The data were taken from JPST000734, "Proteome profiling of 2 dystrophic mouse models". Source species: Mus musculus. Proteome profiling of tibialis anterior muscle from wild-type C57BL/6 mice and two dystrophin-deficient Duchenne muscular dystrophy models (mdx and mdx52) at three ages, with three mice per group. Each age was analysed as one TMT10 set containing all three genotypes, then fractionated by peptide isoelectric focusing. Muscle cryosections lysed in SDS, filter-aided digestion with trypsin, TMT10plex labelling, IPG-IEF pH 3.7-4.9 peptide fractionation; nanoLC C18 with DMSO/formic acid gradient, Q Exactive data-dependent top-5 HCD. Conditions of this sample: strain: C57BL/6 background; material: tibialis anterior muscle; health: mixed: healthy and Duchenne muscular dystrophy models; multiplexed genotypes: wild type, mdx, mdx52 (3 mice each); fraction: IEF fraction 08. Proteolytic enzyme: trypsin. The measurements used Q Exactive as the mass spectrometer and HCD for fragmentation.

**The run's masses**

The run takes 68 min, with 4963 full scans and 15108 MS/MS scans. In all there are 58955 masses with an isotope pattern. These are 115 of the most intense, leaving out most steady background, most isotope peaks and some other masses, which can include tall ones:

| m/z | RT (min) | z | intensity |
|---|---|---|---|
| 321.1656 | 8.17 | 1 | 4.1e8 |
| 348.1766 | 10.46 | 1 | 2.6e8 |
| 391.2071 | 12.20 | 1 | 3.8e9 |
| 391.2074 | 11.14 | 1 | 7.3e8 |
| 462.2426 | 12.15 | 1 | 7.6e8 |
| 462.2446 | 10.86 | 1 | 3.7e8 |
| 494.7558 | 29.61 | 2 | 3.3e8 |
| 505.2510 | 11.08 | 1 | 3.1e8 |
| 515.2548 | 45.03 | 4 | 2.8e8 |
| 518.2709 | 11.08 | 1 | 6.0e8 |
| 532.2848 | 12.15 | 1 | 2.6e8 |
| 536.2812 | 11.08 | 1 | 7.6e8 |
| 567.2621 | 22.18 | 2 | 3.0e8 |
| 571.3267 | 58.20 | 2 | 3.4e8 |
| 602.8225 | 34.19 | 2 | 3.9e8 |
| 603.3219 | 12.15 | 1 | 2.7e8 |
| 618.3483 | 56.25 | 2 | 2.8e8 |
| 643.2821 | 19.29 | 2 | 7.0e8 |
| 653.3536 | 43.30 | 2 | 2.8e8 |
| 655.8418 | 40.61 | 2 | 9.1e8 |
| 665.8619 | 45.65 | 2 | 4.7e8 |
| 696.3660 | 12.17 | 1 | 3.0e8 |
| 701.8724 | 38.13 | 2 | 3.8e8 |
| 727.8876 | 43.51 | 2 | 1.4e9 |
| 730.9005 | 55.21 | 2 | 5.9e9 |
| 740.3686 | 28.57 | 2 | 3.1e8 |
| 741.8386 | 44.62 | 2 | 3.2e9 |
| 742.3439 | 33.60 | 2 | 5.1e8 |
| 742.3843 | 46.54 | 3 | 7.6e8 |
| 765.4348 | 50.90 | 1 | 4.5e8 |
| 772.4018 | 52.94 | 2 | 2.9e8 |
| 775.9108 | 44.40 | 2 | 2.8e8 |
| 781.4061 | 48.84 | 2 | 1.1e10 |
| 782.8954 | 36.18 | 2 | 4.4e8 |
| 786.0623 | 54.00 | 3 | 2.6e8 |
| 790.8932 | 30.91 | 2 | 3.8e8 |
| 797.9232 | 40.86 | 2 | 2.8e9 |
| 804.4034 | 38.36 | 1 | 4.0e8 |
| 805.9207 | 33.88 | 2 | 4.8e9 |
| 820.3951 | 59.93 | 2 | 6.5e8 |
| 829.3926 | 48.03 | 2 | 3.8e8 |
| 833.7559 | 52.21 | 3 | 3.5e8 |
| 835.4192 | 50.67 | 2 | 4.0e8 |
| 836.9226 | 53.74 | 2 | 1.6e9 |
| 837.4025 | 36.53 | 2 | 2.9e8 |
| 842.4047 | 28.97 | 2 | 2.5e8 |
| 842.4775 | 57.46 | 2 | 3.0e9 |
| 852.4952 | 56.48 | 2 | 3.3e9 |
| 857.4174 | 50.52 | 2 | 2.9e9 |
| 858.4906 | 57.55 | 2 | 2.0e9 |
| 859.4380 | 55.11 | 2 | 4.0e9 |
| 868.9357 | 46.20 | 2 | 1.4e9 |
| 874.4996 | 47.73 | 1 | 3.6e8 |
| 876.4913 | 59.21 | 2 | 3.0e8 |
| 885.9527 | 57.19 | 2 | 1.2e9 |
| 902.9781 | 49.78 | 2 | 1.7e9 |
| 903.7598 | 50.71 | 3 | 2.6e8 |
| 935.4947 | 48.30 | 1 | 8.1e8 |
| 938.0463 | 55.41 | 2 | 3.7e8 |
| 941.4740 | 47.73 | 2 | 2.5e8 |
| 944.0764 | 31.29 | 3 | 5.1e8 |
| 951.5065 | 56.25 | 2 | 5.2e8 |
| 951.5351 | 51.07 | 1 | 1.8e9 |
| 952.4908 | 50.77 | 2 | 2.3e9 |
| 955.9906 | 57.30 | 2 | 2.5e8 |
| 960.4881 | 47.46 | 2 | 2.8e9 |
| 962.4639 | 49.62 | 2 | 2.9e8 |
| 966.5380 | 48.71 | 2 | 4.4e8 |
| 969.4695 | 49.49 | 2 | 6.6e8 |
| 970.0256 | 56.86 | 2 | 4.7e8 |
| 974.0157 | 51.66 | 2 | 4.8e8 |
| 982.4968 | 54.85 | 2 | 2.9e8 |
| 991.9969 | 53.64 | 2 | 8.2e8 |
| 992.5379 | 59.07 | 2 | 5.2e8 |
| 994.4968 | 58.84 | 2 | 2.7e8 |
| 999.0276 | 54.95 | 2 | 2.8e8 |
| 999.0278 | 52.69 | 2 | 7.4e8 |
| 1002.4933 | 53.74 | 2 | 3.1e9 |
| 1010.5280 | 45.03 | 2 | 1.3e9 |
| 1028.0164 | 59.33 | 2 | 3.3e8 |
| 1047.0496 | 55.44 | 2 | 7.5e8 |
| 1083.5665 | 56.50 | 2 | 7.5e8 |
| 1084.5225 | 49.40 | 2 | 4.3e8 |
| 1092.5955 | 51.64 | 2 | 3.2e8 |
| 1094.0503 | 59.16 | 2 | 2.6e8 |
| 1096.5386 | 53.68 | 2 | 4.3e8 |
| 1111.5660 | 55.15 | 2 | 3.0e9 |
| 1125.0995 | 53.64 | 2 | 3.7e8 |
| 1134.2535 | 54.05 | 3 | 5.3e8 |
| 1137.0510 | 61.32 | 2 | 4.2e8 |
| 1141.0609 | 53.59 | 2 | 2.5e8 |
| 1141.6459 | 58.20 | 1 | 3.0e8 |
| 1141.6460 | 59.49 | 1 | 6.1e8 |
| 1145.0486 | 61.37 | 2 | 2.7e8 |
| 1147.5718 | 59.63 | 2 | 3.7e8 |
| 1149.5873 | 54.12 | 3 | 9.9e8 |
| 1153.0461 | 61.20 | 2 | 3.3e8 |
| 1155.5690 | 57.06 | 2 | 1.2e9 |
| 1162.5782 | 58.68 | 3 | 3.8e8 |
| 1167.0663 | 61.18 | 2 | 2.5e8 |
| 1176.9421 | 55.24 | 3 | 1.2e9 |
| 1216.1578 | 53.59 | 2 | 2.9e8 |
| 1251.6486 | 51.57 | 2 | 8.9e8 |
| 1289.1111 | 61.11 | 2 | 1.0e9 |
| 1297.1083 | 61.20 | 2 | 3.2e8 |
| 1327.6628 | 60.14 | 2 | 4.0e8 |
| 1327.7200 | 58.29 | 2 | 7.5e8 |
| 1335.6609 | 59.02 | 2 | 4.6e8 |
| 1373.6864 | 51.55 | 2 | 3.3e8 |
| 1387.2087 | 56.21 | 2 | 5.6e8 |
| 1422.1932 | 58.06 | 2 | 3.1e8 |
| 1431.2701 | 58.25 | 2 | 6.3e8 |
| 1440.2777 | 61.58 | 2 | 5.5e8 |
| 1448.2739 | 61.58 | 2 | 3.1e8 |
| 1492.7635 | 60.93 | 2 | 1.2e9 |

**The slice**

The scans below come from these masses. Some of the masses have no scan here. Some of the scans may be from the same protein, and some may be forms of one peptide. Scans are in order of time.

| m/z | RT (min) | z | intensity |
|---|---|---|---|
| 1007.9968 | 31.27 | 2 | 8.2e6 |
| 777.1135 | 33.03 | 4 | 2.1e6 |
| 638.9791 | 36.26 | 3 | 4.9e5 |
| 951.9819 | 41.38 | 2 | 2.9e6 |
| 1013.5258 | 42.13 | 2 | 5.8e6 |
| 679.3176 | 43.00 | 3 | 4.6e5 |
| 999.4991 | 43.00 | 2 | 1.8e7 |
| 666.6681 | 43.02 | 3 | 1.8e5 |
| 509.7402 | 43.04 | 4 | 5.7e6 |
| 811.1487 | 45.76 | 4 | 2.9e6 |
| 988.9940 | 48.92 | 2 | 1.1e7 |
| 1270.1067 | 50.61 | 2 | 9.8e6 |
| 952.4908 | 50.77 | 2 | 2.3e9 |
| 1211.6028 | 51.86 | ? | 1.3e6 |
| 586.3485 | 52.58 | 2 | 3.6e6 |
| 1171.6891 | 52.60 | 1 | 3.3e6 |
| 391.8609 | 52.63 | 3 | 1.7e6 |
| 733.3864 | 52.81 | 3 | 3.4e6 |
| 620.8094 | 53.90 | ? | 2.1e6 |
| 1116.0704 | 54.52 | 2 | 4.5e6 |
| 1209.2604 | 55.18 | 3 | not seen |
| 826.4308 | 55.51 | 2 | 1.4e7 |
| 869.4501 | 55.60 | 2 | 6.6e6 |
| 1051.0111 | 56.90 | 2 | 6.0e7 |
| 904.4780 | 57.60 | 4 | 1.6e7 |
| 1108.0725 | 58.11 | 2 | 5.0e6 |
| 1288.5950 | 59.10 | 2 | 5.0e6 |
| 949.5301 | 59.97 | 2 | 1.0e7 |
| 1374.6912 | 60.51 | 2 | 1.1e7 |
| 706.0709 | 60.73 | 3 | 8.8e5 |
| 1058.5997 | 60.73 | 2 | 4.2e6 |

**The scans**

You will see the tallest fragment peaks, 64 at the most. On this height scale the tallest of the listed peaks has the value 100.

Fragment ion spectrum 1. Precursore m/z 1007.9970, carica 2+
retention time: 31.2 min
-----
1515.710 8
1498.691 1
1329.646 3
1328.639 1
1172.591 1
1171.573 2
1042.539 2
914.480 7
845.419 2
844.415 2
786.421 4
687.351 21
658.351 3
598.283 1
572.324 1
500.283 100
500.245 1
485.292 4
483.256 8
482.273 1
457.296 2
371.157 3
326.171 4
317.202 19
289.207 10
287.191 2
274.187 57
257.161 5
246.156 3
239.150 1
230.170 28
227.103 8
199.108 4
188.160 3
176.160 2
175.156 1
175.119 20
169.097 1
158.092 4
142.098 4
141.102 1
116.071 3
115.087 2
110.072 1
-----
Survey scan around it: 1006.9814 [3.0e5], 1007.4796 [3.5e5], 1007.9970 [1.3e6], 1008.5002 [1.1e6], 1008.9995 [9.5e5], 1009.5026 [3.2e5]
Proposed sequence: [TMT6plex]-SPASDVQQETGADPEVR
Chance of being right: 99%
Source protein: Unconventional myosin-XVIIIa (Myo18a, A0A4Y5WWJ7)
Marked peaks: 141.102 PA-CO internal, 158.092 y1-NH3+, 169.097 PA internal, 175.119 y1+, 199.108 PE-CO internal, 227.103 PE internal, 230.170 cleaved tag, 257.161 y2-NH3+, 274.187 y2+, 289.207 a1+, 317.202 b1+, 326.171 PEV internal, 371.157 PASD internal, 457.296 a3+, 482.273 y4-H2O+, 483.256 y4-NH3+, 485.292 b3+, 500.283 y4+, 572.324 b4+, 598.283 y5-NH3+, 687.351 b5+, 786.421 b6+, 844.415 y8+, 845.419 y8+ isotope, 914.480 b7+, 1042.539 b8+, 1171.573 b9+, 1328.639 y12+, 1329.646 b11+, 1498.691 b13-NH3+, 1515.710 b13+

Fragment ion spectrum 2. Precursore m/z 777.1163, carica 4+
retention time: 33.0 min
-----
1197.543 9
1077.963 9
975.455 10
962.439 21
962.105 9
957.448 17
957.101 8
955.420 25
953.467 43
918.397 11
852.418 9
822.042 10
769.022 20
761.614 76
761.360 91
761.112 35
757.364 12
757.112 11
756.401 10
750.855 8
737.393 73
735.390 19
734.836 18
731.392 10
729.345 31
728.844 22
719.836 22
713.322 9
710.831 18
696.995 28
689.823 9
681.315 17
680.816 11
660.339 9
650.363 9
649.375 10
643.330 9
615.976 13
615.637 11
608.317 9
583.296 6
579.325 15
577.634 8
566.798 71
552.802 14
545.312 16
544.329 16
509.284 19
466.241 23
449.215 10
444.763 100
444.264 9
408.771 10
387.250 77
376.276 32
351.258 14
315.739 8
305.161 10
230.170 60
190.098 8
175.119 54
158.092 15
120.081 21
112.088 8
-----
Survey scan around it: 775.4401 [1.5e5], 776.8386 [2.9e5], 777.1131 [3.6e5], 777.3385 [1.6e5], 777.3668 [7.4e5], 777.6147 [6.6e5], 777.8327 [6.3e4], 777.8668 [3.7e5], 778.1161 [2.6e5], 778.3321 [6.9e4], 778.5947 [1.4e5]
Proposed sequence: [TMT6plex]-AK[TMT6plex]DDEDM[Oxidation]SVGDRDEDTDSAIGSFR
Chance of being right: 99%
Source protein: Serine/threonine/tyrosine-interacting-like protein 2 (Styxl2, Q148W8)
Marked peaks: 112.088 immonium R-NH3, 120.081 immonium F, 158.092 y1-NH3+, 175.119 y1+, 230.170 cleaved tag, 305.161 y2-NH3+, 387.250 b3++, 444.763 b4++, 449.215 y4-NH3+, 466.241 y4+, 509.284 b5++, 566.798 b6++, 579.325 y5+, 650.363 y6+, 734.836 y13++, 737.393 y7+, 761.112 precursor-CH4SO++++, 761.360 precursor-CH4SO++++ isotope, 761.614 precursor-CH4SO++++ 2nd isotope, 852.418 y8+, 953.467 y9+, 1197.543 y11+

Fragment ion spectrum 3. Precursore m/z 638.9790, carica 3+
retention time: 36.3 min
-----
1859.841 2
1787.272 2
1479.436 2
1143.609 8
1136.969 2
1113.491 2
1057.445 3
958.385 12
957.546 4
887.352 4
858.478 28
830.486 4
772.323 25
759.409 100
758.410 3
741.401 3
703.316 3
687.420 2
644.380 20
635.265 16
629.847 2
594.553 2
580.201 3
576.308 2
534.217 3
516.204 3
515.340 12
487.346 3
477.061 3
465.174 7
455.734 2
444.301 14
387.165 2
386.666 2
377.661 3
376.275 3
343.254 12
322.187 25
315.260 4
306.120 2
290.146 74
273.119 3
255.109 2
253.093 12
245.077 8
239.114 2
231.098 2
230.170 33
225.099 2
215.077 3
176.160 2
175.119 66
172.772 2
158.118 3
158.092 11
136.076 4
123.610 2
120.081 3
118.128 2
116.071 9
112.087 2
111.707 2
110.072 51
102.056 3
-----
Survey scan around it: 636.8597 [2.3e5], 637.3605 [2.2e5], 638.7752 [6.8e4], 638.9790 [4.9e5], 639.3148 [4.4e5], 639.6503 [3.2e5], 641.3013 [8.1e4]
Proposed sequence: [TMT6plex]-LTAEDVVADHTEDDR
Chance of being right: 99%
Source protein: Testis development-related protein (Tdrp, Q8C5P7)
Marked peaks: 102.056 immonium E, 110.072 immonium H, 112.087 immonium R-NH3, 158.092 y1-NH3+, 175.119 y1+, 225.099 DH-CO internal, 230.170 cleaved tag, 231.098 TE internal, 239.114 HT internal, 245.077 ED internal, 253.093 DH internal, 273.119 y2-NH3+, 290.146 y2+, 315.260 a1+, 343.254 b1+, 377.661 y6-H2O++, 386.666 y6++, 387.165 y3-H2O+, 444.301 b2+, 487.346 a3+, 515.340 b3+, 516.204 y4-H2O+, 534.217 y4+, 635.265 y5+, 644.380 b4+, 741.401 b5-H2O+, 759.409 b5+, 772.323 y6+, 830.486 a6+, 858.478 b6+, 887.352 y7+, 957.546 b7+, 958.385 y8+, 1143.609 b9+

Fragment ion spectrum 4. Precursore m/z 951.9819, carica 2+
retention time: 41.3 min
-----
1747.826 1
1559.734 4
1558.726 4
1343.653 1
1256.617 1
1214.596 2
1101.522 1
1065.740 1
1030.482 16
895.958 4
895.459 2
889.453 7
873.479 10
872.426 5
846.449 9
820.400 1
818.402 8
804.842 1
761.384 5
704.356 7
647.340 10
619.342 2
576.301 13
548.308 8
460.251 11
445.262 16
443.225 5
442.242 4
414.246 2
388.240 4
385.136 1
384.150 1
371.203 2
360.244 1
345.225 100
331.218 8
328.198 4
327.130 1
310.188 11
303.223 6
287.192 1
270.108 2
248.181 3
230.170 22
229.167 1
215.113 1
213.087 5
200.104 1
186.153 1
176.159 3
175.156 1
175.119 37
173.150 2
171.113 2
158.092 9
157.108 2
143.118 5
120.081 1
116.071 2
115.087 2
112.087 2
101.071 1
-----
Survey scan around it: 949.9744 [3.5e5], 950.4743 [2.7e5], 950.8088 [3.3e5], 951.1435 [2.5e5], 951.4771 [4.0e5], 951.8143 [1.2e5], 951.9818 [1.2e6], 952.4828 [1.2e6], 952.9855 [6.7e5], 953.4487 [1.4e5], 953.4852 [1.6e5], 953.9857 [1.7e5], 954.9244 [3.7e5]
Proposed sequence: [TMT6plex]-TGGMAGGGPDALQTDGLR
Chance of being right: 99%
Source protein: Synaptopodin-2 (Synpo2, Q91YE8)
Marked peaks: 101.071 immonium Q, 112.087 immonium R-NH3, 143.118 GL-CO internal, 157.108 y1-H2O+, 158.092 y1-NH3+, 171.113 GL internal, 175.119 y1+, 213.087 PD internal, 230.170 cleaved tag, 270.108 GPD internal, 303.223 a1+, 327.130 GGPD internal, 328.198 y3-NH3+, 331.218 b1+, 345.225 y3+, 360.244 a2+, 388.240 b2+, 442.242 y4-H2O+, 443.225 y4-NH3+, 445.262 b3+, 460.251 y4+, 548.308 a4+, 576.301 b4+, 619.342 a5+, 647.340 b5+, 704.356 b6+, 761.384 b7+, 818.402 b8+, 873.479 y8+, 1030.482 b10+, 1101.522 b11+, 1214.596 b12+, 1256.617 y13+, 1558.726 b15+, 1559.734 b15+ isotope

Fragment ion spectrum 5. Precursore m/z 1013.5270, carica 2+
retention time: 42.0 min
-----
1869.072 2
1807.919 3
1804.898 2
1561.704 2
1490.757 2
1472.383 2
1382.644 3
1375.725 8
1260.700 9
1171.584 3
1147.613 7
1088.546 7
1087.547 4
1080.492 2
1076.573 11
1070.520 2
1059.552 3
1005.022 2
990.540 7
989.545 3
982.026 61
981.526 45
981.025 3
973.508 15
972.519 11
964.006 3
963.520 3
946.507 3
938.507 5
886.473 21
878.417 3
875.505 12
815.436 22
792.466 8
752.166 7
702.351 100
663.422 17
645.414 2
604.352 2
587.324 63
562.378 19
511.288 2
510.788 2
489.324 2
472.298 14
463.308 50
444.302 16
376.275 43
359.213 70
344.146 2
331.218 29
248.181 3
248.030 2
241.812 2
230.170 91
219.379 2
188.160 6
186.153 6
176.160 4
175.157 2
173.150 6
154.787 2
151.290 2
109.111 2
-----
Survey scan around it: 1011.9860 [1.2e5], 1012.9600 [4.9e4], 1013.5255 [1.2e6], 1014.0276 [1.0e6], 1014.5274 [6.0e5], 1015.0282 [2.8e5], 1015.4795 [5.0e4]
Proposed sequence: [TMT6plex]-EIDDLASNM[Oxidation]ETVSK[TMT6plex]
Chance of being right: 99%
Source protein: Myosin-4 (Myh4, Q5SX39)
Marked peaks: 230.170 cleaved tag, 331.218 a1+, 344.146 IDD internal, 359.213 b1+, 376.275 y1+, 444.302 a2+, 463.308 y2+, 472.298 b2+, 562.378 y3+, 587.324 b3+, 645.414 y4-H2O+, 663.422 y4+, 702.351 b4+, 792.466 y5+, 815.436 b5+, 875.505 y6-CH4SO+, 886.473 b6+, 973.508 b7+, 981.526 precursor-CH4SO++, 982.026 precursor-CH4SO++ isotope, 989.545 y7-CH4SO+, 1059.552 a8+, 1070.520 b8-NH3+, 1076.573 y8-CH4SO+, 1087.547 b8+, 1147.613 y9-CH4SO+, 1260.700 y10-CH4SO+, 1375.725 y11-CH4SO+, 1490.757 y12-CH4SO+

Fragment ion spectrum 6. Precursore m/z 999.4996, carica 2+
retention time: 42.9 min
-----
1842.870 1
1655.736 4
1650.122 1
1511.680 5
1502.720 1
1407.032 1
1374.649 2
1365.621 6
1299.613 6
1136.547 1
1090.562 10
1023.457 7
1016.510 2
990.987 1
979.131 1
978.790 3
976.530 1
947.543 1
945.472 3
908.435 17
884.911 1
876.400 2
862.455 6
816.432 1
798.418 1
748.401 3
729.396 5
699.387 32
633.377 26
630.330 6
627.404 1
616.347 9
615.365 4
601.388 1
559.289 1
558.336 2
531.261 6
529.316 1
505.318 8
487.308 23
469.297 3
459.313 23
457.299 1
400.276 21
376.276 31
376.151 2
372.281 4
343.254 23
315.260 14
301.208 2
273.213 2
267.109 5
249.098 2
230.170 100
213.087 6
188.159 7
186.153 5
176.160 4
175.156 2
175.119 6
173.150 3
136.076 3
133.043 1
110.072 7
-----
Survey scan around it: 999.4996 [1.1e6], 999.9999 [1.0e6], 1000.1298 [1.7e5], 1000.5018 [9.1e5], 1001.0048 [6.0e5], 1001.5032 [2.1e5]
Proposed sequence: [TMT6plex]-LGSPDYIDC[Carbamidomethyl]DQEK[TMT6plex]
Chance of being right: 99%
Source protein: 6-phosphofructo-2-kinase/fructose-2,6-bisphosphatase 1 (Pfkfb1, P70266)
Marked peaks: 133.043 immonium C(cam), 136.076 immonium Y, 213.087 PD internal, 230.170 cleaved tag, 315.260 a1+, 343.254 b1+, 372.281 a2+, 376.151 PDY internal, 376.276 y1+, 400.276 b2+, 459.313 a3+, 469.297 b3-H2O+, 487.308 b3+, 505.318 y2+, 615.365 y3-H2O+, 616.347 y3-NH3+, 633.377 y3+, 699.387 b5+, 748.401 y4+, 862.455 b6+, 908.435 y5+, 990.987 precursor-NH3++, 1023.457 y6+, 1090.562 b8+, 1136.547 y7+, 1299.613 y8+, 1365.621 b10+, 1511.680 y10+, 1655.736 y12+

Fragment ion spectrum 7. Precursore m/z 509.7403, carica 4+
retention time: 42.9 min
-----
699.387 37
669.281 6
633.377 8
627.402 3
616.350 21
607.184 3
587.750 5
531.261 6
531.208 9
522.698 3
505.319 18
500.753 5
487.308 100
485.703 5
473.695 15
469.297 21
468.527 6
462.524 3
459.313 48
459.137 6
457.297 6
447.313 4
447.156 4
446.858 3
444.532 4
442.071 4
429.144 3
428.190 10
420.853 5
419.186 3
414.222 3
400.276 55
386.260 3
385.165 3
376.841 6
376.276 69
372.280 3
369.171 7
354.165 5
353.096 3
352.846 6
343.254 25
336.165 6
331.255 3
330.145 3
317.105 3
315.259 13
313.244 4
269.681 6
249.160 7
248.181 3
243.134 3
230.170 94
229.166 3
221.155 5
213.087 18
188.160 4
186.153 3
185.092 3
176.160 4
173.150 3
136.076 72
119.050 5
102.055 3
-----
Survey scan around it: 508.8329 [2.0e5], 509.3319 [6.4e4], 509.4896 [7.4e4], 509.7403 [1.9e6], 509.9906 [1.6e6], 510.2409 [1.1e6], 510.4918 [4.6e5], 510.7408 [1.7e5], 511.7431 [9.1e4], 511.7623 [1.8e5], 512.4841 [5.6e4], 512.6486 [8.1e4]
Relative to scan 6, the neutral mass is about 37.95 Da heavier. Shared peaks include scan 6's b1+, b2+, b3+, b5+, y1+, y2+ and y3+.
Proposed sequence: [TMT6plex]-LGSPDYIDC[Carbamidomethyl]DQEK[TMT6plex] plus a calcium ion in place of two protons (+37.947 Da), site not determined
Chance of being right: 90%
Source protein: 6-phosphofructo-2-kinase/fructose-2,6-bisphosphatase 1 (Pfkfb1, P70266)
Marked peaks: 102.055 immonium E, 136.076 immonium Y, 185.092 SP internal, 213.087 PD internal, 230.170 cleaved tag, 315.259 a1+, 343.254 b1+, 372.280 a2+, 376.276 y1+, 385.165 y4-NH3++, 400.276 b2+, 442.071 C[Carbamidomethyl]D[Cation:Ca]Q internal, 459.313 a3+, 469.297 b3-H2O+, 473.695 y5++, 487.308 b3+, 505.319 y2+, 522.698 y6-NH3++, 531.208 y6++, 587.750 y7++, 616.350 y3-NH3+, 633.377 y3+, 669.281 y8++, 699.387 b5+

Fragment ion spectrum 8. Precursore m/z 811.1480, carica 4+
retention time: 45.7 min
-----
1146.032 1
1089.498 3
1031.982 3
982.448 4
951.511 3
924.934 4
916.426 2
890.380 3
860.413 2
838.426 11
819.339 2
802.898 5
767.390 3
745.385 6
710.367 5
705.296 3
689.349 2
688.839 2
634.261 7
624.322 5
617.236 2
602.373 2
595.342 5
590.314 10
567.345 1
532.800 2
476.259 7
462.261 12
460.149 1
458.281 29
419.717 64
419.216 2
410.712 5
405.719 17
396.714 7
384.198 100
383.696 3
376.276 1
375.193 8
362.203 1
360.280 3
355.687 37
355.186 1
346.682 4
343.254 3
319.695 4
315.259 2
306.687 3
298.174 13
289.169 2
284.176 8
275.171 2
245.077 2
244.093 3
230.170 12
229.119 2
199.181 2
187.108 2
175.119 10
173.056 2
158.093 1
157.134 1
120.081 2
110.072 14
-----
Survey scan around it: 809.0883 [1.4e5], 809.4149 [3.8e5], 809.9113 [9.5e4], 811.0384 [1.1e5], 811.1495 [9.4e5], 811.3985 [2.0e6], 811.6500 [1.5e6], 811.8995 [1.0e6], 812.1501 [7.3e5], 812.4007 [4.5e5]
Proposed sequence: [TMT6plex]-LDHDGAILDVDEDDIEK[TMT6plex]ANAPSC[Carbamidomethyl]DR
Chance of being right: 99%
Source protein: Unconventional myosin-XVIIIa (Myo18a, A0A4Y5WWJ7)
Marked peaks: 110.072 immonium H, 158.093 y1-NH3+, 173.056 DG internal, 175.119 y1+, 229.119 LD internal, 230.170 cleaved tag, 244.093 DGA internal, 245.077 DE internal, 289.169 b3-H2O++, 298.174 b3++, 315.259 a1+, 343.254 b1+, 346.682 b4-H2O++, 355.687 b4++, 375.193 b5-H2O++, 384.198 b5++, 410.712 b6-H2O++, 419.717 b6++, 458.281 b2+, 460.149 PSC[Carbamidomethyl]D internal, 476.259 b7++, 532.800 b8++, 567.345 a3+, 590.314 b9++, 595.342 b3+, 617.236 y5-NH3+, 624.322 y9++, 634.261 y5+, 688.839 y10++, 705.296 y6+, 710.367 b4+, 745.385 y11++, 767.390 b5+, 802.898 y12++, 819.339 y7+, 838.426 b6+, 860.413 y13++, 890.380 y8+, 916.426 y14-NH3++, 924.934 y14++, 951.511 b7+, 982.448 y15++, 1031.982 y16++, 1089.498 y17++, 1146.032 y18++

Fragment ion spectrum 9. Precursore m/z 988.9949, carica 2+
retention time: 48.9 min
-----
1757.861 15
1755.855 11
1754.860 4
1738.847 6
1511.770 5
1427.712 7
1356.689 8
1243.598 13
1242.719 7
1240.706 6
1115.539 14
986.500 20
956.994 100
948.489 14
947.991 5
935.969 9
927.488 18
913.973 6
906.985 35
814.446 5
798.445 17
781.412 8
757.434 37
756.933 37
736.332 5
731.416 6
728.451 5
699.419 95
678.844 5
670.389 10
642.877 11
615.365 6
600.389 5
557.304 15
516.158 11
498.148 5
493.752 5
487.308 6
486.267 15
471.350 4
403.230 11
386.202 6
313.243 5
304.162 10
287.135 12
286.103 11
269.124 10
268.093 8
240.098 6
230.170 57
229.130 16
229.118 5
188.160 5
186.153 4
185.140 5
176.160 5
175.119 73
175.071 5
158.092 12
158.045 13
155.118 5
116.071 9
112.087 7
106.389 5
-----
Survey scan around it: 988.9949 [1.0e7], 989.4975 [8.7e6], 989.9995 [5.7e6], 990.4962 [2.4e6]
Proposed sequence: [TMT6plex]-GQDDLK[Succinyl]EQLAM[Oxidation]VER
Chance of being right: 90%
Source protein: Myosin-4 (Myh4, Q5SX39)
Marked peaks: 112.087 immonium R-NH3, 158.092 y1-NH3+, 175.119 y1+, 230.170 cleaved tag, 287.135 y2-NH3+, 304.162 y2+, 386.202 y3-NH3+, 403.230 y3+, 486.267 y4-CH4SO+, 557.304 y5-CH4SO+, 670.389 y6-CH4SO+, 678.844 b9++, 798.445 y7-CH4SO+, 927.488 y8-CH4SO+, 956.994 precursor-CH4SO++, 986.500 b6+, 1115.539 b7+, 1243.598 b8+, 1356.689 b9+, 1427.712 b10+

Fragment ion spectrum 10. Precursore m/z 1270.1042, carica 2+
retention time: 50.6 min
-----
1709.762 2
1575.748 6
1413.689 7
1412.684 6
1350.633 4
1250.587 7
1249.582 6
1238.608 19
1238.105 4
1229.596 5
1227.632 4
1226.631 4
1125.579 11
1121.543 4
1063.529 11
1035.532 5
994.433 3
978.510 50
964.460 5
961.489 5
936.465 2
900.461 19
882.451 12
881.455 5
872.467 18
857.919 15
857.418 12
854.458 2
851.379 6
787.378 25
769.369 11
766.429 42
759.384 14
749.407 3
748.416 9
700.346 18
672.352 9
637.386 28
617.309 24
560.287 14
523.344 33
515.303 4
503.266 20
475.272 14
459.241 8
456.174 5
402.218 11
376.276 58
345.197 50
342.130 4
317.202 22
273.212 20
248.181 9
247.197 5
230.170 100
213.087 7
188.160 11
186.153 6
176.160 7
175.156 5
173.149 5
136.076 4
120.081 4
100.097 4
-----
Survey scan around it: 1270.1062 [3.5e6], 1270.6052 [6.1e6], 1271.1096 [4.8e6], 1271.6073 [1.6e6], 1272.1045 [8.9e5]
Proposed sequence: [TMT6plex]-DGTGGM[Oxidation]SIYGETFPDENFK[TMT6plex]
Chance of being right: 99%
Source protein: Peptidyl-prolyl cis-trans isomerase C (Ppic, P30412)
Marked peaks: 120.081 immonium F, 136.076 immonium Y, 213.087 PD internal, 230.170 cleaved tag, 317.202 a1+, 342.130 PDE internal, 345.197 b1+, 376.276 y1+, 402.218 b2+, 456.174 PDEN internal, 475.272 a3+, 503.266 b3+, 523.344 y2+, 560.287 b4+, 617.309 b5+, 637.386 y3+, 700.346 b6-CH4SO+, 748.416 y4-H2O+, 749.407 y4-NH3+, 766.429 y4+, 787.378 b7-CH4SO+, 851.379 b7+, 881.455 y5+, 900.461 b8-CH4SO+, 936.465 a8+, 961.489 y6-NH3+, 964.460 b8+, 978.510 y6+, 1063.529 b9-CH4SO+, 1125.579 y7+, 1226.631 y8+, 1227.632 y8+ isotope, 1238.105 precursor-CH4SO++, 1249.582 b11-CH4SO+, 1250.587 b11-CH4SO+ isotope, 1350.633 b12-CH4SO+, 1412.684 y10+, 1413.689 y10+ isotope, 1575.748 y11+

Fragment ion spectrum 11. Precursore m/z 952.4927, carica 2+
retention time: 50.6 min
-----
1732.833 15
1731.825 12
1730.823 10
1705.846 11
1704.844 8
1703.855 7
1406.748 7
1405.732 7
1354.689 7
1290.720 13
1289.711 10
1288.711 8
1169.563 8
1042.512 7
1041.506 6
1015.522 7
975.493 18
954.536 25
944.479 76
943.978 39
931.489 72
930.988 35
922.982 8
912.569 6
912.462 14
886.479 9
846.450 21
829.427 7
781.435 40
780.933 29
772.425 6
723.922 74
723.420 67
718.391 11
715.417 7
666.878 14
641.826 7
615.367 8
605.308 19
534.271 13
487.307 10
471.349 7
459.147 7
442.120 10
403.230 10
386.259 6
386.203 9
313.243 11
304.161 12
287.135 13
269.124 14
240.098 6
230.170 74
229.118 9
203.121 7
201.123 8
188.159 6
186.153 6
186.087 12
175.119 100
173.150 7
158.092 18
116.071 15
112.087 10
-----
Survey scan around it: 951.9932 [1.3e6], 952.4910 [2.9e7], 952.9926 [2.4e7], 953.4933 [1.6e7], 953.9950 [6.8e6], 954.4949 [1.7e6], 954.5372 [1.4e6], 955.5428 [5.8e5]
Relative to scan 9, this peptide measures about 73.00 Da lighter. The peaks in common include that scan's y1+, y2+ and y3+.
Proposed sequence: [TMT6plex]-QDDLK[Succinyl]EQLAMVER
Chance of being right: 90%
Source protein: Myosin-4 (Myh4, Q5SX39)
Marked peaks: 112.087 immonium R-NH3, 158.092 y1-NH3+, 175.119 y1+, 230.170 cleaved tag, 287.135 y2-NH3+, 304.161 y2+, 386.203 y3-NH3+, 403.230 y3+, 534.271 y4+, 605.308 y5+, 641.826 b8-NH3++, 718.391 y6+, 829.427 y7-NH3+, 846.450 y7+, 943.978 precursor-NH3++, 944.479 precursor-NH3++ isotope, 975.493 y8+, 1169.563 b7-NH3+

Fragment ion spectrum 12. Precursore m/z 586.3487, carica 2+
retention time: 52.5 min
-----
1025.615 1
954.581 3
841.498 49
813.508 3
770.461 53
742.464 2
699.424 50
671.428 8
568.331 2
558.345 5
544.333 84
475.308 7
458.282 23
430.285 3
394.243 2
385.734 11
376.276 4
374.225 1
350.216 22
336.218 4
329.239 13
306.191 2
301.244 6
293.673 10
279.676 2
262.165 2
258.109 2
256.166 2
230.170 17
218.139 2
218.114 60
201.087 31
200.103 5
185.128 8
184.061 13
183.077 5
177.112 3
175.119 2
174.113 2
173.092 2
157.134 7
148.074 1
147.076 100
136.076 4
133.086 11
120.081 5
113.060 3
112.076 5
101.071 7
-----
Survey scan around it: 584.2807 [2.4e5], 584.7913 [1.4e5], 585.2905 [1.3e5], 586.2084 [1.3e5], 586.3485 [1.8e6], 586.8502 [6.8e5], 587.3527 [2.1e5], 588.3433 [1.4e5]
Proposed sequence: [TMT6plex]-VEQIAAIAQ
Chance of being right: 99%
Source protein: Alpha-actinin-2 (Actn2, Q9JI91) (or a close relative)
Marked peaks: 101.071 immonium Q, 147.076 y1+, 157.134 IA-CO internal, 185.128 IA internal, 200.103 y2-H2O+, 201.087 y2-NH3+, 218.114 y2+, 230.170 cleaved tag, 256.166 IAA internal, 258.109 EQ internal, 301.244 a1+, 329.239 b1+, 430.285 a2+, 458.282 b2+, 558.345 a3+, 568.331 b3-H2O+, 671.428 a4+, 699.424 b4+, 742.464 a5+, 770.461 b5+, 813.508 a6+, 841.498 b6+, 954.581 b7+, 1025.615 b8+

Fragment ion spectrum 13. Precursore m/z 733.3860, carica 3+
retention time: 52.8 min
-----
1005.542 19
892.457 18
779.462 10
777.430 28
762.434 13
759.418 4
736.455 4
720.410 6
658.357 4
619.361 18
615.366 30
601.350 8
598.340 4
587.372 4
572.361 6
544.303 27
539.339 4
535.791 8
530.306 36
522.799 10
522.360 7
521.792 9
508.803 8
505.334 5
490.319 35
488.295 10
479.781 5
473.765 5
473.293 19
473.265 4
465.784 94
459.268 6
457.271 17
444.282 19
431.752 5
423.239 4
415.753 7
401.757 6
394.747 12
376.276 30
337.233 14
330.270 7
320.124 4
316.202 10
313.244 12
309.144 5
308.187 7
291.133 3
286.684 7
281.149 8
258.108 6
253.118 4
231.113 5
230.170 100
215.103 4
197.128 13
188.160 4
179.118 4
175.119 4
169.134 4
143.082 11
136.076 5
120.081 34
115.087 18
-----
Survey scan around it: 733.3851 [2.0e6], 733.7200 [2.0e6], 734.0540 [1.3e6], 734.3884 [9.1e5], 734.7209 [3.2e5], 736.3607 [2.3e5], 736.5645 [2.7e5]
Proposed sequence: [TMT6plex]-VDK[Succinyl]FMIELDGTENK[TMT6plex] at M+1
Chance of being right: 90%
Source protein: Beta-enolase (Eno3, P21550)
Marked peaks: 120.081 immonium F, 230.170 cleaved tag, 376.276 y1+, 473.293 y2-NH3+, 490.319 y2+, 601.350 y3-H2O+, 619.361 y3+, 720.410 y4+, 759.418 y5-H2O+, 777.430 y5+, 892.457 y6+, 1005.542 y7+

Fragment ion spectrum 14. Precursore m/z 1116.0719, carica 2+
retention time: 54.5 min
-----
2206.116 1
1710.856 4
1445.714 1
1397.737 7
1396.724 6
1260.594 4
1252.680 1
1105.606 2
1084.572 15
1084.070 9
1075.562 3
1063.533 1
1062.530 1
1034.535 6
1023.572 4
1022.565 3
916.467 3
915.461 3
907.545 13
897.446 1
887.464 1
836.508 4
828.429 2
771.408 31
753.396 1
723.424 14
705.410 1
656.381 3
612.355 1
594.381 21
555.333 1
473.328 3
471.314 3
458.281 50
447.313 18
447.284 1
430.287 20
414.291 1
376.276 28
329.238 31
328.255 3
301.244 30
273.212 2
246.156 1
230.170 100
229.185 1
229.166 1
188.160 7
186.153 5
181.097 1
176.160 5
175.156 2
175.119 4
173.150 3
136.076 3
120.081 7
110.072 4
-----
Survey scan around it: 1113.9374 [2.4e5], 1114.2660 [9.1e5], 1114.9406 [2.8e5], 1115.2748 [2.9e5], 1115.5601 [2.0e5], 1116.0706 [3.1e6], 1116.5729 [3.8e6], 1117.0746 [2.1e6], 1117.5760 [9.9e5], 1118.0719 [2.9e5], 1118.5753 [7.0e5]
Proposed sequence: [TMT6plex]-VEPTDGSFM[Oxidation]DAIEFAK[TMT6plex]
Chance of being right: 99%
Source protein: Hydroxyacid-oxoacid transhydrogenase, mitochondrial (Adhfe1, Q8R0N6)
Marked peaks: 120.081 immonium F, 230.170 cleaved tag, 301.244 a1+, 329.238 b1+, 376.276 y1+, 430.287 a2+, 447.313 y2+, 458.281 b2+, 555.333 b3+, 594.381 y3+, 656.381 b4+, 705.410 y4-H2O+, 723.424 y4+, 753.396 b5-H2O+, 771.408 b5+, 828.429 b6+, 836.508 y5+, 887.464 a7+, 897.446 b7-H2O+, 907.545 y6+, 915.461 b7+, 916.467 b7+ isotope, 1022.565 y7+, 1023.572 y7+ isotope, 1034.535 a8+, 1062.530 b8+, 1063.533 b8+ isotope, 1084.070 precursor-CH4SO++, 1084.572 precursor-CH4SO++ isotope, 1105.606 y8-CH4SO+, 1252.680 y9-CH4SO+, 1260.594 b10-CH4SO+, 1396.724 y11-CH4SO+, 1397.737 y11-CH4SO+ isotope

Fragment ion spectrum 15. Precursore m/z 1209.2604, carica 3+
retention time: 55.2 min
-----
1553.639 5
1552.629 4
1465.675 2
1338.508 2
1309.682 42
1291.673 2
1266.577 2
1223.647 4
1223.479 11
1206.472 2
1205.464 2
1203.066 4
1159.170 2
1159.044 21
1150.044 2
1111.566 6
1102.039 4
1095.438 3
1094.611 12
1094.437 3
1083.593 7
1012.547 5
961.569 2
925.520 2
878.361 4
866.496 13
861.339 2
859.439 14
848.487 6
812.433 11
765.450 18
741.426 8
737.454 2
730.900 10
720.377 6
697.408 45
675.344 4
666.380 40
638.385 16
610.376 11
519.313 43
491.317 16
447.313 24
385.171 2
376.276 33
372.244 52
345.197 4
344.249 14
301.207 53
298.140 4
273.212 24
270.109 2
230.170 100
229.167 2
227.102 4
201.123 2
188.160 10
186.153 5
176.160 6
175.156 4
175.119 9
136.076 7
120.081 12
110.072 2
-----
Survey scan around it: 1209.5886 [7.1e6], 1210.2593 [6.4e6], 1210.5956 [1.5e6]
Proposed sequence: [TMT6plex]-AAFFVTLDESEQGYREEDPEASIDSYAK[TMT6plex]
Chance of being right: 99%
Source protein: Carnitine O-palmitoyltransferase 1, liver isoform (Cpt1a, P97742)
Marked peaks: 120.081 immonium F, 136.076 immonium Y, 201.123 VT internal, 227.102 PE internal, 230.170 cleaved tag, 273.212 a1+, 298.140 PEA internal, 301.207 b1+, 344.249 a2+, 372.244 b2+, 376.276 y1+, 385.171 PEAS internal, 447.313 y2+, 491.317 a3+, 519.313 b3+, 610.376 y3+, 638.385 a4+, 666.380 b4+, 697.408 y4+, 737.454 a5+, 765.450 b5+, 812.433 y5+, 848.487 b6-H2O+, 866.496 b6+, 925.520 y6+, 961.569 b7-H2O+, 1012.547 y7+, 1083.593 y8+, 1094.611 b8+, 1150.044 b18-H2O++, 1159.044 b18++, 1223.647 b9+, 1266.577 y20++, 1291.673 y10-H2O+, 1309.682 y10+

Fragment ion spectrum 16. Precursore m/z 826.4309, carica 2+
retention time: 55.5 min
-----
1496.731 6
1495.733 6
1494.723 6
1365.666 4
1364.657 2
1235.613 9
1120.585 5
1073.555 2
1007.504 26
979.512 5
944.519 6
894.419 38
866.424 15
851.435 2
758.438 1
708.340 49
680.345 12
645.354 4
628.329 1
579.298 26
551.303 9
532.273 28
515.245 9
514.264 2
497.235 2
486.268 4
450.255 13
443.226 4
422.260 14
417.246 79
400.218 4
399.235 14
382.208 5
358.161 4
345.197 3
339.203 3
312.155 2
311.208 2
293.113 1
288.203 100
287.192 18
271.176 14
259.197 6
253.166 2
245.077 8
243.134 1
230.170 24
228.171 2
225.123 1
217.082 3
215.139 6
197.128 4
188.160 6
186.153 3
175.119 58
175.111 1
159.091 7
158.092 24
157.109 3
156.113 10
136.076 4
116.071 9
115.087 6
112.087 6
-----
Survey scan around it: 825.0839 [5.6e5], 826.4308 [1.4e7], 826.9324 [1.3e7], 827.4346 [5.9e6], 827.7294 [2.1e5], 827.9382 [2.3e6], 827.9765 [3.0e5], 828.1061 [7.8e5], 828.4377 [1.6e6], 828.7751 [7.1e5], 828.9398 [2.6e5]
Proposed sequence: [TMT6plex]-GYEEWLLN[Deamidated]EIR
Chance of being right: 99%
Source protein: Alpha-actinin-2 (Actn2, Q9JI91) (or a close relative)
Marked peaks: 112.087 immonium R-NH3, 136.076 immonium Y, 157.109 y1-H2O+, 158.092 y1-NH3+, 159.091 immonium W, 175.119 y1+, 215.139 EI-CO internal, 217.082 N[Deamidated]E-CO internal, 225.123 EI-H2O internal, 230.170 cleaved tag, 243.134 EI internal, 245.077 N[Deamidated]E internal, 259.197 a1+, 271.176 y2-NH3+, 287.192 b1+, 288.203 y2+, 293.113 YE internal, 358.161 LN[Deamidated]E internal, 399.235 y3-H2O+, 400.218 y3-NH3+, 417.246 y3+, 422.260 a2+, 450.255 b2+, 514.264 y4-H2O+, 515.245 y4-NH3+, 532.273 y4+, 551.303 a3+, 579.298 b3+, 628.329 y5-NH3+, 645.354 y5+, 680.345 a4+, 708.340 b4+, 758.438 y6+, 866.424 a5+, 894.419 b5+, 944.519 y7+, 979.512 a6+, 1007.504 b6+, 1073.555 y8+, 1120.585 b7+, 1235.613 b8+, 1364.657 b9+, 1365.666 y10+

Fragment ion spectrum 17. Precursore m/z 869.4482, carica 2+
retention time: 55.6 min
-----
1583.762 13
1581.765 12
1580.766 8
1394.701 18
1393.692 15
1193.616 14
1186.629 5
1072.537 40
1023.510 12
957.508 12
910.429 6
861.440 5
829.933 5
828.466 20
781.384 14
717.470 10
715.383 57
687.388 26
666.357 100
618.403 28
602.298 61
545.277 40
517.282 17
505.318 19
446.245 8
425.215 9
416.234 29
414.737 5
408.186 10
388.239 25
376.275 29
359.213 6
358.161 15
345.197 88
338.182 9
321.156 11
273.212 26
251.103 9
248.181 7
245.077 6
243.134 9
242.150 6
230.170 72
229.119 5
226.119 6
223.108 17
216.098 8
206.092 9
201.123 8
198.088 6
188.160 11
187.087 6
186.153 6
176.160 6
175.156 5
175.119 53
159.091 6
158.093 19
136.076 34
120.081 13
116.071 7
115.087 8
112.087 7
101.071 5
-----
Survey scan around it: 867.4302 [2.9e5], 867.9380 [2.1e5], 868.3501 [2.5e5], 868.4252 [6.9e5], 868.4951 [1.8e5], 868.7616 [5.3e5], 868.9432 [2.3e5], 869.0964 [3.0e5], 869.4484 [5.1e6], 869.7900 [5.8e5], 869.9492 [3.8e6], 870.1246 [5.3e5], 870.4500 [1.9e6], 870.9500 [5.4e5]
Proposed sequence: [TMT6plex]-DAEGILEDLQSYR
Chance of being right: 99%
Source protein: CYFIP-related Rac1 interactor B (Cyrib, Q921M7)
Marked peaks: 101.071 immonium Q, 112.087 immonium R-NH3, 136.076 immonium Y, 158.093 y1-NH3+, 175.119 y1+, 198.088 QS-H2O internal, 201.123 DL-CO internal, 216.098 QS internal, 223.108 SY-CO internal, 229.119 DL internal, 230.170 cleaved tag, 242.150 LQ internal, 243.134 LE internal, 245.077 ED internal, 251.103 SY internal, 321.156 y2-NH3+, 338.182 y2+, 345.197 b1+, 358.161 LED internal, 388.239 a2+, 408.186 y3-NH3+, 416.234 b2+, 425.215 y3+, 517.282 a3+, 545.277 b3+, 602.298 b4+, 666.357 y5+, 687.388 a5+, 715.383 b5+, 781.384 y6+, 828.466 b6+, 910.429 y7+, 957.508 b7+, 1023.510 y8+, 1072.537 b8+, 1193.616 y10+, 1393.692 y12+, 1394.701 y12+ isotope

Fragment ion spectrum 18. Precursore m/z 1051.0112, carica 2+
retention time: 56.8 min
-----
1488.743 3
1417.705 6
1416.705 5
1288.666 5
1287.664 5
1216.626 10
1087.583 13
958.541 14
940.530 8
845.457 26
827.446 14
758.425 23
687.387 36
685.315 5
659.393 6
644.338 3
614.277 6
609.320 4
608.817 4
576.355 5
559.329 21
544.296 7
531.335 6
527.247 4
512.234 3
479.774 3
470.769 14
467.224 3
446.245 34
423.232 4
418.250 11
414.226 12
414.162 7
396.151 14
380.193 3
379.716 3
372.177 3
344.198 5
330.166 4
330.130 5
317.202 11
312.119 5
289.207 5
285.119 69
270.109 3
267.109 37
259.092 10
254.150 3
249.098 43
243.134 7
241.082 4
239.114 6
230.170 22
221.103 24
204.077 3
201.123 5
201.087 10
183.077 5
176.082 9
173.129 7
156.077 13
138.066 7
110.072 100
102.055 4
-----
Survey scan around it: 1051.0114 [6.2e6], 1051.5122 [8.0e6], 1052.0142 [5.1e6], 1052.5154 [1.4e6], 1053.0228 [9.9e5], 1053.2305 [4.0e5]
Proposed sequence: [TMT6plex]-SELQASLEEAEASLEHE
Chance of being right: 99%
Source protein: Myosin-4 (Myh4, Q5SX39)
Marked peaks: 102.055 immonium E, 110.072 immonium H, 173.129 SL-CO internal, 183.077 EA-H2O internal, 201.087 EA internal, 201.123 SL internal, 230.170 cleaved tag, 241.082 EE-H2O internal, 243.134 EL internal, 259.092 EE internal, 267.109 y2-H2O+, 285.119 y2+, 289.207 a1+, 312.119 EEA-H2O internal, 317.202 b1+, 330.130 EEA internal, 330.166 SLE internal, 372.177 LEE internal, 380.193 LEH internal, 396.151 y3-H2O+, 414.162 y3+, 418.250 a2+, 446.245 b2+, 467.224 SLEH internal, 527.247 y4+, 531.335 a3+, 559.329 b3+, 614.277 y5+, 659.393 a4+, 685.315 y6+, 687.387 b4+, 758.425 b5+, 827.446 b6-H2O+, 845.457 b6+, 940.530 b7-H2O+, 958.541 b7+, 1087.583 b8+, 1216.626 b9+, 1287.664 b10+, 1288.666 b10+ isotope, 1416.705 b11+, 1417.705 b11+ isotope

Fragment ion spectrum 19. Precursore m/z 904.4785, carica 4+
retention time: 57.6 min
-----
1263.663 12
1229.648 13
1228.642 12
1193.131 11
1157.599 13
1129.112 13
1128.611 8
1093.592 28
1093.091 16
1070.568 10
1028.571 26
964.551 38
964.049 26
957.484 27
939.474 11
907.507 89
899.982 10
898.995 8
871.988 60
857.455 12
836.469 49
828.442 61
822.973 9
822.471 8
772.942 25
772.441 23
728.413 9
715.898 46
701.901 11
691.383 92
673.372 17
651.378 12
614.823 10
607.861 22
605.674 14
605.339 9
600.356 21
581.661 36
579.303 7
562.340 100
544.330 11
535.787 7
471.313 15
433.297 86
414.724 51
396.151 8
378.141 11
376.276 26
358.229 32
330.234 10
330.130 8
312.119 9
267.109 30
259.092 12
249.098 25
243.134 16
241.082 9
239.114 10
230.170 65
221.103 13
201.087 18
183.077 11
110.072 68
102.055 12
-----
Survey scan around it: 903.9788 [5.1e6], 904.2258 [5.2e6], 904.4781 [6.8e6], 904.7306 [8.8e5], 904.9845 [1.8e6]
Proposed sequence: [TMT6plex]-QIDQEK[TMT6plex]SELQASLEEAEASLEHEEGK[TMT6plex]
Chance of being right: 90%
Source protein: Myosin-4 (Myh4, Q5SX39)
Marked peaks: 102.055 immonium E, 110.072 immonium H, 183.077 EA-H2O internal, 201.087 EA internal, 230.170 cleaved tag, 239.114 EH-CO internal, 241.082 EE-H2O internal, 243.134 EL internal, 249.098 EH-H2O internal, 259.092 EE internal, 267.109 EH internal, 312.119 EEA-H2O internal, 330.130 EEA internal, 330.234 a1+, 358.229 b1+, 376.276 y1+, 378.141 EHE-H2O internal, 396.151 EHE internal, 414.724 y5++, 433.297 y2+, 471.313 b2+, 535.787 y7++, 544.330 y3-H2O+, 562.340 y3+, 579.303 y8++, 614.823 y9++, 673.372 y4-H2O+, 691.383 y4+, 828.442 y5+, 939.474 y6-H2O+, 957.484 y6+, 1070.568 y7+, 1157.599 y8+, 1228.642 y9+, 1229.648 b18++

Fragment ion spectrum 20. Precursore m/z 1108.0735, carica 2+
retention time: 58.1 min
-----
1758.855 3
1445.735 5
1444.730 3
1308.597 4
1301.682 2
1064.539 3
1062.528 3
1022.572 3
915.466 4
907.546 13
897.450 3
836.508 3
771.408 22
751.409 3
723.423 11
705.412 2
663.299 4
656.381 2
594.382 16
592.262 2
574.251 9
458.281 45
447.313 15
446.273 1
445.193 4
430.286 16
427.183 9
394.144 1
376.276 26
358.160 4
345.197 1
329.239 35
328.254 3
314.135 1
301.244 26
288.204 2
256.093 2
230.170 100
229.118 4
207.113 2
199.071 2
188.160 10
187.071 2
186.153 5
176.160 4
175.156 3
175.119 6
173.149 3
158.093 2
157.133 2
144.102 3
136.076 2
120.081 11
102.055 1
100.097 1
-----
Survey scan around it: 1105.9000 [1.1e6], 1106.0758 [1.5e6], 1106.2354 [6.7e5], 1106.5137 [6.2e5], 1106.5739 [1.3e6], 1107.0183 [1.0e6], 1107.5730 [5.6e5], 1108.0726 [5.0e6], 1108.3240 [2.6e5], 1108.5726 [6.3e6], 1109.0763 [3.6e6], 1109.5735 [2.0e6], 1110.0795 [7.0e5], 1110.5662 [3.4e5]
Against scan 14, this peptide measures about 16.00 Da lighter. Recurring here: scan 14's b8+, y1+, y2+, y3+, y4+, y5+, y6+ and y7+.
Proposed sequence: [TMT6plex]-VEPTDGSFMDAIEFAK[TMT6plex]
Chance of being right: 99%
Source protein: Hydroxyacid-oxoacid transhydrogenase, mitochondrial (Adhfe1, Q8R0N6)
Marked peaks: 102.055 immonium E, 120.081 immonium F, 187.071 DA internal, 230.170 cleaved tag, 301.244 a1+, 314.135 PTD internal, 329.239 b1+, 376.276 y1+, 394.144 FMD internal, 430.286 a2+, 447.313 y2+, 458.281 b2+, 594.382 y3+, 656.381 b4+, 705.412 y4-H2O+, 723.423 y4+, 771.408 b5+, 836.508 y5+, 897.450 b7-H2O+, 907.546 y6+, 915.466 b7+, 1022.572 y7+, 1062.528 b8+, 1308.597 b10+, 1444.730 y11+

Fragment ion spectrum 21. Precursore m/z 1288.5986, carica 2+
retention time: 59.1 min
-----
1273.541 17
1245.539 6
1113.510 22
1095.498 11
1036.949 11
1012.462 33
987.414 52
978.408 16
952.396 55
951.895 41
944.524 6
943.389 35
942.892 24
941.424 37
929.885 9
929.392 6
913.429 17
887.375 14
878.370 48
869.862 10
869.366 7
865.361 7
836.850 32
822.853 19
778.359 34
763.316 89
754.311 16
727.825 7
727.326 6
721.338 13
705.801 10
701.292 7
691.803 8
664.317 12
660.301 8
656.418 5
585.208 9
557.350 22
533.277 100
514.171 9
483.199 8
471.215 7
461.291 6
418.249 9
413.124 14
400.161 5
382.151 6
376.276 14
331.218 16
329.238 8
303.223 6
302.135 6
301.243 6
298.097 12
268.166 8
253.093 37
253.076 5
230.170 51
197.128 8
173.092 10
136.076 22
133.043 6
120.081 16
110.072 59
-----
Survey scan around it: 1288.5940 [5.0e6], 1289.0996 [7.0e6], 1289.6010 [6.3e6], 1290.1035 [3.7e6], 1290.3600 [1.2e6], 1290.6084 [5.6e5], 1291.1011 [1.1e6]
Proposed sequence: [TMT6plex]-TSDMGGYATC[Carbamidomethyl]HDFTEAVITALS
Chance of being right: 99%
Source protein: Isocitrate dehydrogenase [NAD] subunit, mitochondrial (Idh3b, A0A668KL51)
Marked peaks: 110.072 immonium H, 120.081 immonium F, 133.043 immonium C(cam), 136.076 immonium Y, 173.092 AT internal, 230.170 cleaved tag, 253.093 HD internal, 298.097 C[Carbamidomethyl]H internal, 302.135 TEA internal, 303.223 a1+, 331.218 b1+, 400.161 HDF internal, 413.124 C[Carbamidomethyl]HD internal, 418.249 b2+, 514.171 TC[Carbamidomethyl]HD internal, 533.277 b3+, 664.317 b4+, 705.801 b11++, 721.338 b5+, 754.311 b12-H2O++, 763.316 b12++, 778.359 b6+, 836.850 b13++, 878.370 b14-H2O++, 887.375 b14++, 913.429 a7+, 941.424 b7+, 942.892 b15-H2O++, 943.389 b15-H2O++ isotope, 951.895 b15++, 952.396 b15++ isotope, 978.408 b16-H2O++, 987.414 b16++, 1012.462 b8+, 1036.949 b17++, 1095.498 b9-H2O+, 1113.510 b9+, 1245.539 a10+, 1273.541 b10+

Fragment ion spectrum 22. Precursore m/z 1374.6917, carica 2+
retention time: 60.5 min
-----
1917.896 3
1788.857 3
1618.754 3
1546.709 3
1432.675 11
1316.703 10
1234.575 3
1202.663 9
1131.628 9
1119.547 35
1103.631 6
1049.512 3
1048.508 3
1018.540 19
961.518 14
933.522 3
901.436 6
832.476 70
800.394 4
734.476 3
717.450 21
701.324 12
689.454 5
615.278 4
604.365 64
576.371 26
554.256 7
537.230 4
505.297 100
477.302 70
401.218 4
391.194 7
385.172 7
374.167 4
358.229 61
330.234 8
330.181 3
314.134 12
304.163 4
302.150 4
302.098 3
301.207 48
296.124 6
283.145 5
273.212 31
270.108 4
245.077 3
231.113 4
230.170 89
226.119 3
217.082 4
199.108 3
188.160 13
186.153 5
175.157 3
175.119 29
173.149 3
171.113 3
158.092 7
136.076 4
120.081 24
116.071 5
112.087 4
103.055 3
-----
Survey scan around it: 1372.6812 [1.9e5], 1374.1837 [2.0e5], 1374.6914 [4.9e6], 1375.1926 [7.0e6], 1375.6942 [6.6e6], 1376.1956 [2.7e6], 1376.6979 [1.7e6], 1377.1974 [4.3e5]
Proposed sequence: [TMT6plex]-AGFVLDEGLANPTDAFTVFYSER
Chance of being right: 99%
Source protein: N-acyl-aliphatic-L-amino acid amidohydrolase (Acy1, A0A0R4J050)
Marked peaks: 112.087 immonium R-NH3, 120.081 immonium F, 136.076 immonium Y, 158.092 y1-NH3+, 171.113 GL internal, 175.119 y1+, 199.108 PT internal, 217.082 TD internal, 230.170 cleaved tag, 245.077 DE internal, 273.212 a1+, 296.124 PTD-H2O internal, 301.207 b1+, 302.098 DEG internal, 304.163 y2+, 314.134 PTD internal, 330.234 a2+, 358.229 b2+, 374.167 y3-NH3+, 385.172 PTDA internal, 391.194 y3+, 477.302 a3+, 505.297 b3+, 537.230 y4-NH3+, 554.256 y4+, 576.371 a4+, 604.365 b4+, 689.454 a5+, 701.324 y5+, 717.450 b5+, 800.394 y6+, 832.476 b6+, 901.436 y7+, 933.522 a7+, 961.518 b7+, 1018.540 b8+, 1048.508 y8+, 1049.512 y8+ isotope, 1103.631 a9+, 1119.547 y9+, 1131.628 b9+, 1202.663 b10+, 1234.575 y10+, 1316.703 b11+, 1432.675 y12+, 1546.709 y13+

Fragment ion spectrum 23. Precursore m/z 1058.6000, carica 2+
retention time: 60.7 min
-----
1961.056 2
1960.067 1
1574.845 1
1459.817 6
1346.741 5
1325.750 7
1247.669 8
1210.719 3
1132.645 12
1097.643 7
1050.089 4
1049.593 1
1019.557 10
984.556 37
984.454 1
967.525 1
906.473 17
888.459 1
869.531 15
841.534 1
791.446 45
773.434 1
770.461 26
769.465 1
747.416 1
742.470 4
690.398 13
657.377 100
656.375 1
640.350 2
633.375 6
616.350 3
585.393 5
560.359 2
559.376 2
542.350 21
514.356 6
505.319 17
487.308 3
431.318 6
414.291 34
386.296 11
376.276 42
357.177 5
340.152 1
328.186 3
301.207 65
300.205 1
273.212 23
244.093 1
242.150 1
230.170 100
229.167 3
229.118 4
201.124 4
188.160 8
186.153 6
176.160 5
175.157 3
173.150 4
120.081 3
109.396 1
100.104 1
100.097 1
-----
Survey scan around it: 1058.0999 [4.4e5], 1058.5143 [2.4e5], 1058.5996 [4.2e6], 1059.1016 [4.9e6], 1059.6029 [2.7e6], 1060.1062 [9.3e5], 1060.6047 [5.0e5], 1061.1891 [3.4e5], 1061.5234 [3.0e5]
Proposed sequence: [TMT6plex]-ALQDLVDLLDTGQEK[TMT6plex]
Chance of being right: 99%
Source protein: Nesprin-1 (Syne1, Q6ZWR6)
Marked peaks: 201.124 DL-CO internal, 229.118 DL internal, 230.170 cleaved tag, 242.150 LQ internal, 244.093 QD internal, 273.212 a1+, 301.207 b1+, 328.186 DLV internal, 357.177 LQD internal, 376.276 y1+, 386.296 a2+, 414.291 b2+, 487.308 y2-H2O+, 505.319 y2+, 514.356 a3+, 542.350 b3+, 616.350 y3-NH3+, 633.375 y3+, 640.350 b4-NH3+, 657.377 b4+, 690.398 y4+, 742.470 a5+, 770.461 b5+, 773.434 y5-H2O+, 791.446 y5+, 841.534 a6+, 869.531 b6+, 888.459 y6-H2O+, 906.473 y6+, 967.525 b7-NH3+, 984.556 b7+, 1019.557 y7+, 1049.593 precursor-H2O++, 1050.089 precursor-NH3++, 1097.643 b8+, 1132.645 y8+, 1210.719 b9+, 1247.669 y9+, 1325.750 b10+, 1346.741 y10+, 1459.817 y11+, 1574.845 y12+

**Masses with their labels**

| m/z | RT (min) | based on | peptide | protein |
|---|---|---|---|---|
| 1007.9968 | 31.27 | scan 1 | [TMT6plex]-SPASDVQQETGADPEVR | Myo18a |
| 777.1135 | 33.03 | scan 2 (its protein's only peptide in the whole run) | [TMT6plex]-AK[TMT6plex]DDEDM[Oxidation]SVGDRDEDTDSAIGSFR | Styxl2 (rests on one peptide) |
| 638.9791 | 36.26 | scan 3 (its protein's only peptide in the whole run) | [TMT6plex]-LTAEDVVADHTEDDR | Tdrp (rests on one peptide) |
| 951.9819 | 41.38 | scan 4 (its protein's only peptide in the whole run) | [TMT6plex]-TGGMAGGGPDALQTDGLR | Synpo2 (rests on one peptide) |
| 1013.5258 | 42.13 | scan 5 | [TMT6plex]-EIDDLASNM[Oxidation]ETVSK[TMT6plex] | Myh4 |
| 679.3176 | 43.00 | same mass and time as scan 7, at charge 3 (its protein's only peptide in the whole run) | [TMT6plex]-LGSPDYIDC[Carbamidomethyl]DQEK[TMT6plex] plus a calcium ion in place of two protons (+37.947 Da), site not determined | Pfkfb1 (rests on one peptide) |
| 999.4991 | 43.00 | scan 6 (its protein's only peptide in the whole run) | [TMT6plex]-LGSPDYIDC[Carbamidomethyl]DQEK[TMT6plex] | Pfkfb1 (rests on one peptide) |
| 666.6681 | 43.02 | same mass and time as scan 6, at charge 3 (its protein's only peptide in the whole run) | [TMT6plex]-LGSPDYIDC[Carbamidomethyl]DQEK[TMT6plex] | Pfkfb1 (rests on one peptide) |
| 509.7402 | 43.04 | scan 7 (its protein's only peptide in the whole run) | [TMT6plex]-LGSPDYIDC[Carbamidomethyl]DQEK[TMT6plex] with a calcium ion in place of two protons (+37.947 Da) (unlocalised) | Pfkfb1 (rests on one peptide) |
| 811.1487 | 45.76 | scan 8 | [TMT6plex]-LDHDGAILDVDEDDIEK[TMT6plex]ANAPSC[Carbamidomethyl]DR | Myo18a |
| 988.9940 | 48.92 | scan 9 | [TMT6plex]-GQDDLK[Succinyl]EQLAM[Oxidation]VER | Myh4 |
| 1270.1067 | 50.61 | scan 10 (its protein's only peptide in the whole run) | [TMT6plex]-DGTGGM[Oxidation]SIYGETFPDENFK[TMT6plex] | Ppic (rests on one peptide) |
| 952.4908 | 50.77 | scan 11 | [TMT6plex]-QDDLK[Succinyl]EQLAMVER | Myh4 |
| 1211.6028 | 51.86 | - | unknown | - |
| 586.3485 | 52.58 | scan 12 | [TMT6plex]-VEQIAAIAQ | Actn2 (or a close relative) |
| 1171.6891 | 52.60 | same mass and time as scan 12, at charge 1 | [TMT6plex]-VEQIAAIAQ | Actn2 (or a close relative) |
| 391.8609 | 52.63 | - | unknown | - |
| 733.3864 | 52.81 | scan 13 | [TMT6plex]-VDK[Succinyl]FMIELDGTENK[TMT6plex] at M+1 | Eno3 |
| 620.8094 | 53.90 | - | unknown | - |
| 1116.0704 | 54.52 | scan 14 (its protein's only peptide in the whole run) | [TMT6plex]-VEPTDGSFM[Oxidation]DAIEFAK[TMT6plex] | Adhfe1 (rests on one peptide) |
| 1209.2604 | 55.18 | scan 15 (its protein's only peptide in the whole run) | [TMT6plex]-AAFFVTLDESEQGYREEDPEASIDSYAK[TMT6plex] | Cpt1a (rests on one peptide) |
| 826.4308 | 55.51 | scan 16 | [TMT6plex]-GYEEWLLN[Deamidated]EIR | Actn2 (or a close relative) |
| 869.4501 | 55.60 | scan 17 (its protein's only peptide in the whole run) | [TMT6plex]-DAEGILEDLQSYR | Cyrib (rests on one peptide) |
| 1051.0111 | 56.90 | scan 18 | [TMT6plex]-SELQASLEEAEASLEHE | Myh4 |
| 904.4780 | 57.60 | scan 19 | [TMT6plex]-QIDQEK[TMT6plex]SELQASLEEAEASLEHEEGK[TMT6plex] | Myh4 |
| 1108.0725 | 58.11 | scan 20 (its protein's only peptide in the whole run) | [TMT6plex]-VEPTDGSFMDAIEFAK[TMT6plex] | Adhfe1 (rests on one peptide) |
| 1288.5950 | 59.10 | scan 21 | [TMT6plex]-TSDMGGYATC[Carbamidomethyl]HDFTEAVITALS | Idh3b |
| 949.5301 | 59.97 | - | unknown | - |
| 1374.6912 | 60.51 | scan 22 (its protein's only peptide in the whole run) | [TMT6plex]-AGFVLDEGLANPTDAFTVFYSER | Acy1 (rests on one peptide) |
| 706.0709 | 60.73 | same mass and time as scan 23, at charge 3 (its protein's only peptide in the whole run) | [TMT6plex]-ALQDLVDLLDTGQEK[TMT6plex] | Syne1 (rests on one peptide) |
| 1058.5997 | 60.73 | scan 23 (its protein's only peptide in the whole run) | [TMT6plex]-ALQDLVDLLDTGQEK[TMT6plex] | Syne1 (rests on one peptide) |

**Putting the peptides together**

- Scans 1 and 8: 2 peptides of Unconventional myosin-XVIIIa (Myo18a, A0A4Y5WWJ7). These scans cover residues 262-278 and 357-381 of its 2409 residues.
- Scans 5, 9, 11, 18 and 19: 5 peptides of Myosin-4 (Myh4, Q5SX39). These scans cover residues 1231-1244, 1536-1561 and 1667-1680 of its 1939 residues.
- Scans 12 and 16: 2 peptides of Alpha-actinin-2 (Actn2, Q9JI91). These scans cover residues 384-394 and 458-466 of its 894 residues. Each could also come from a close relative.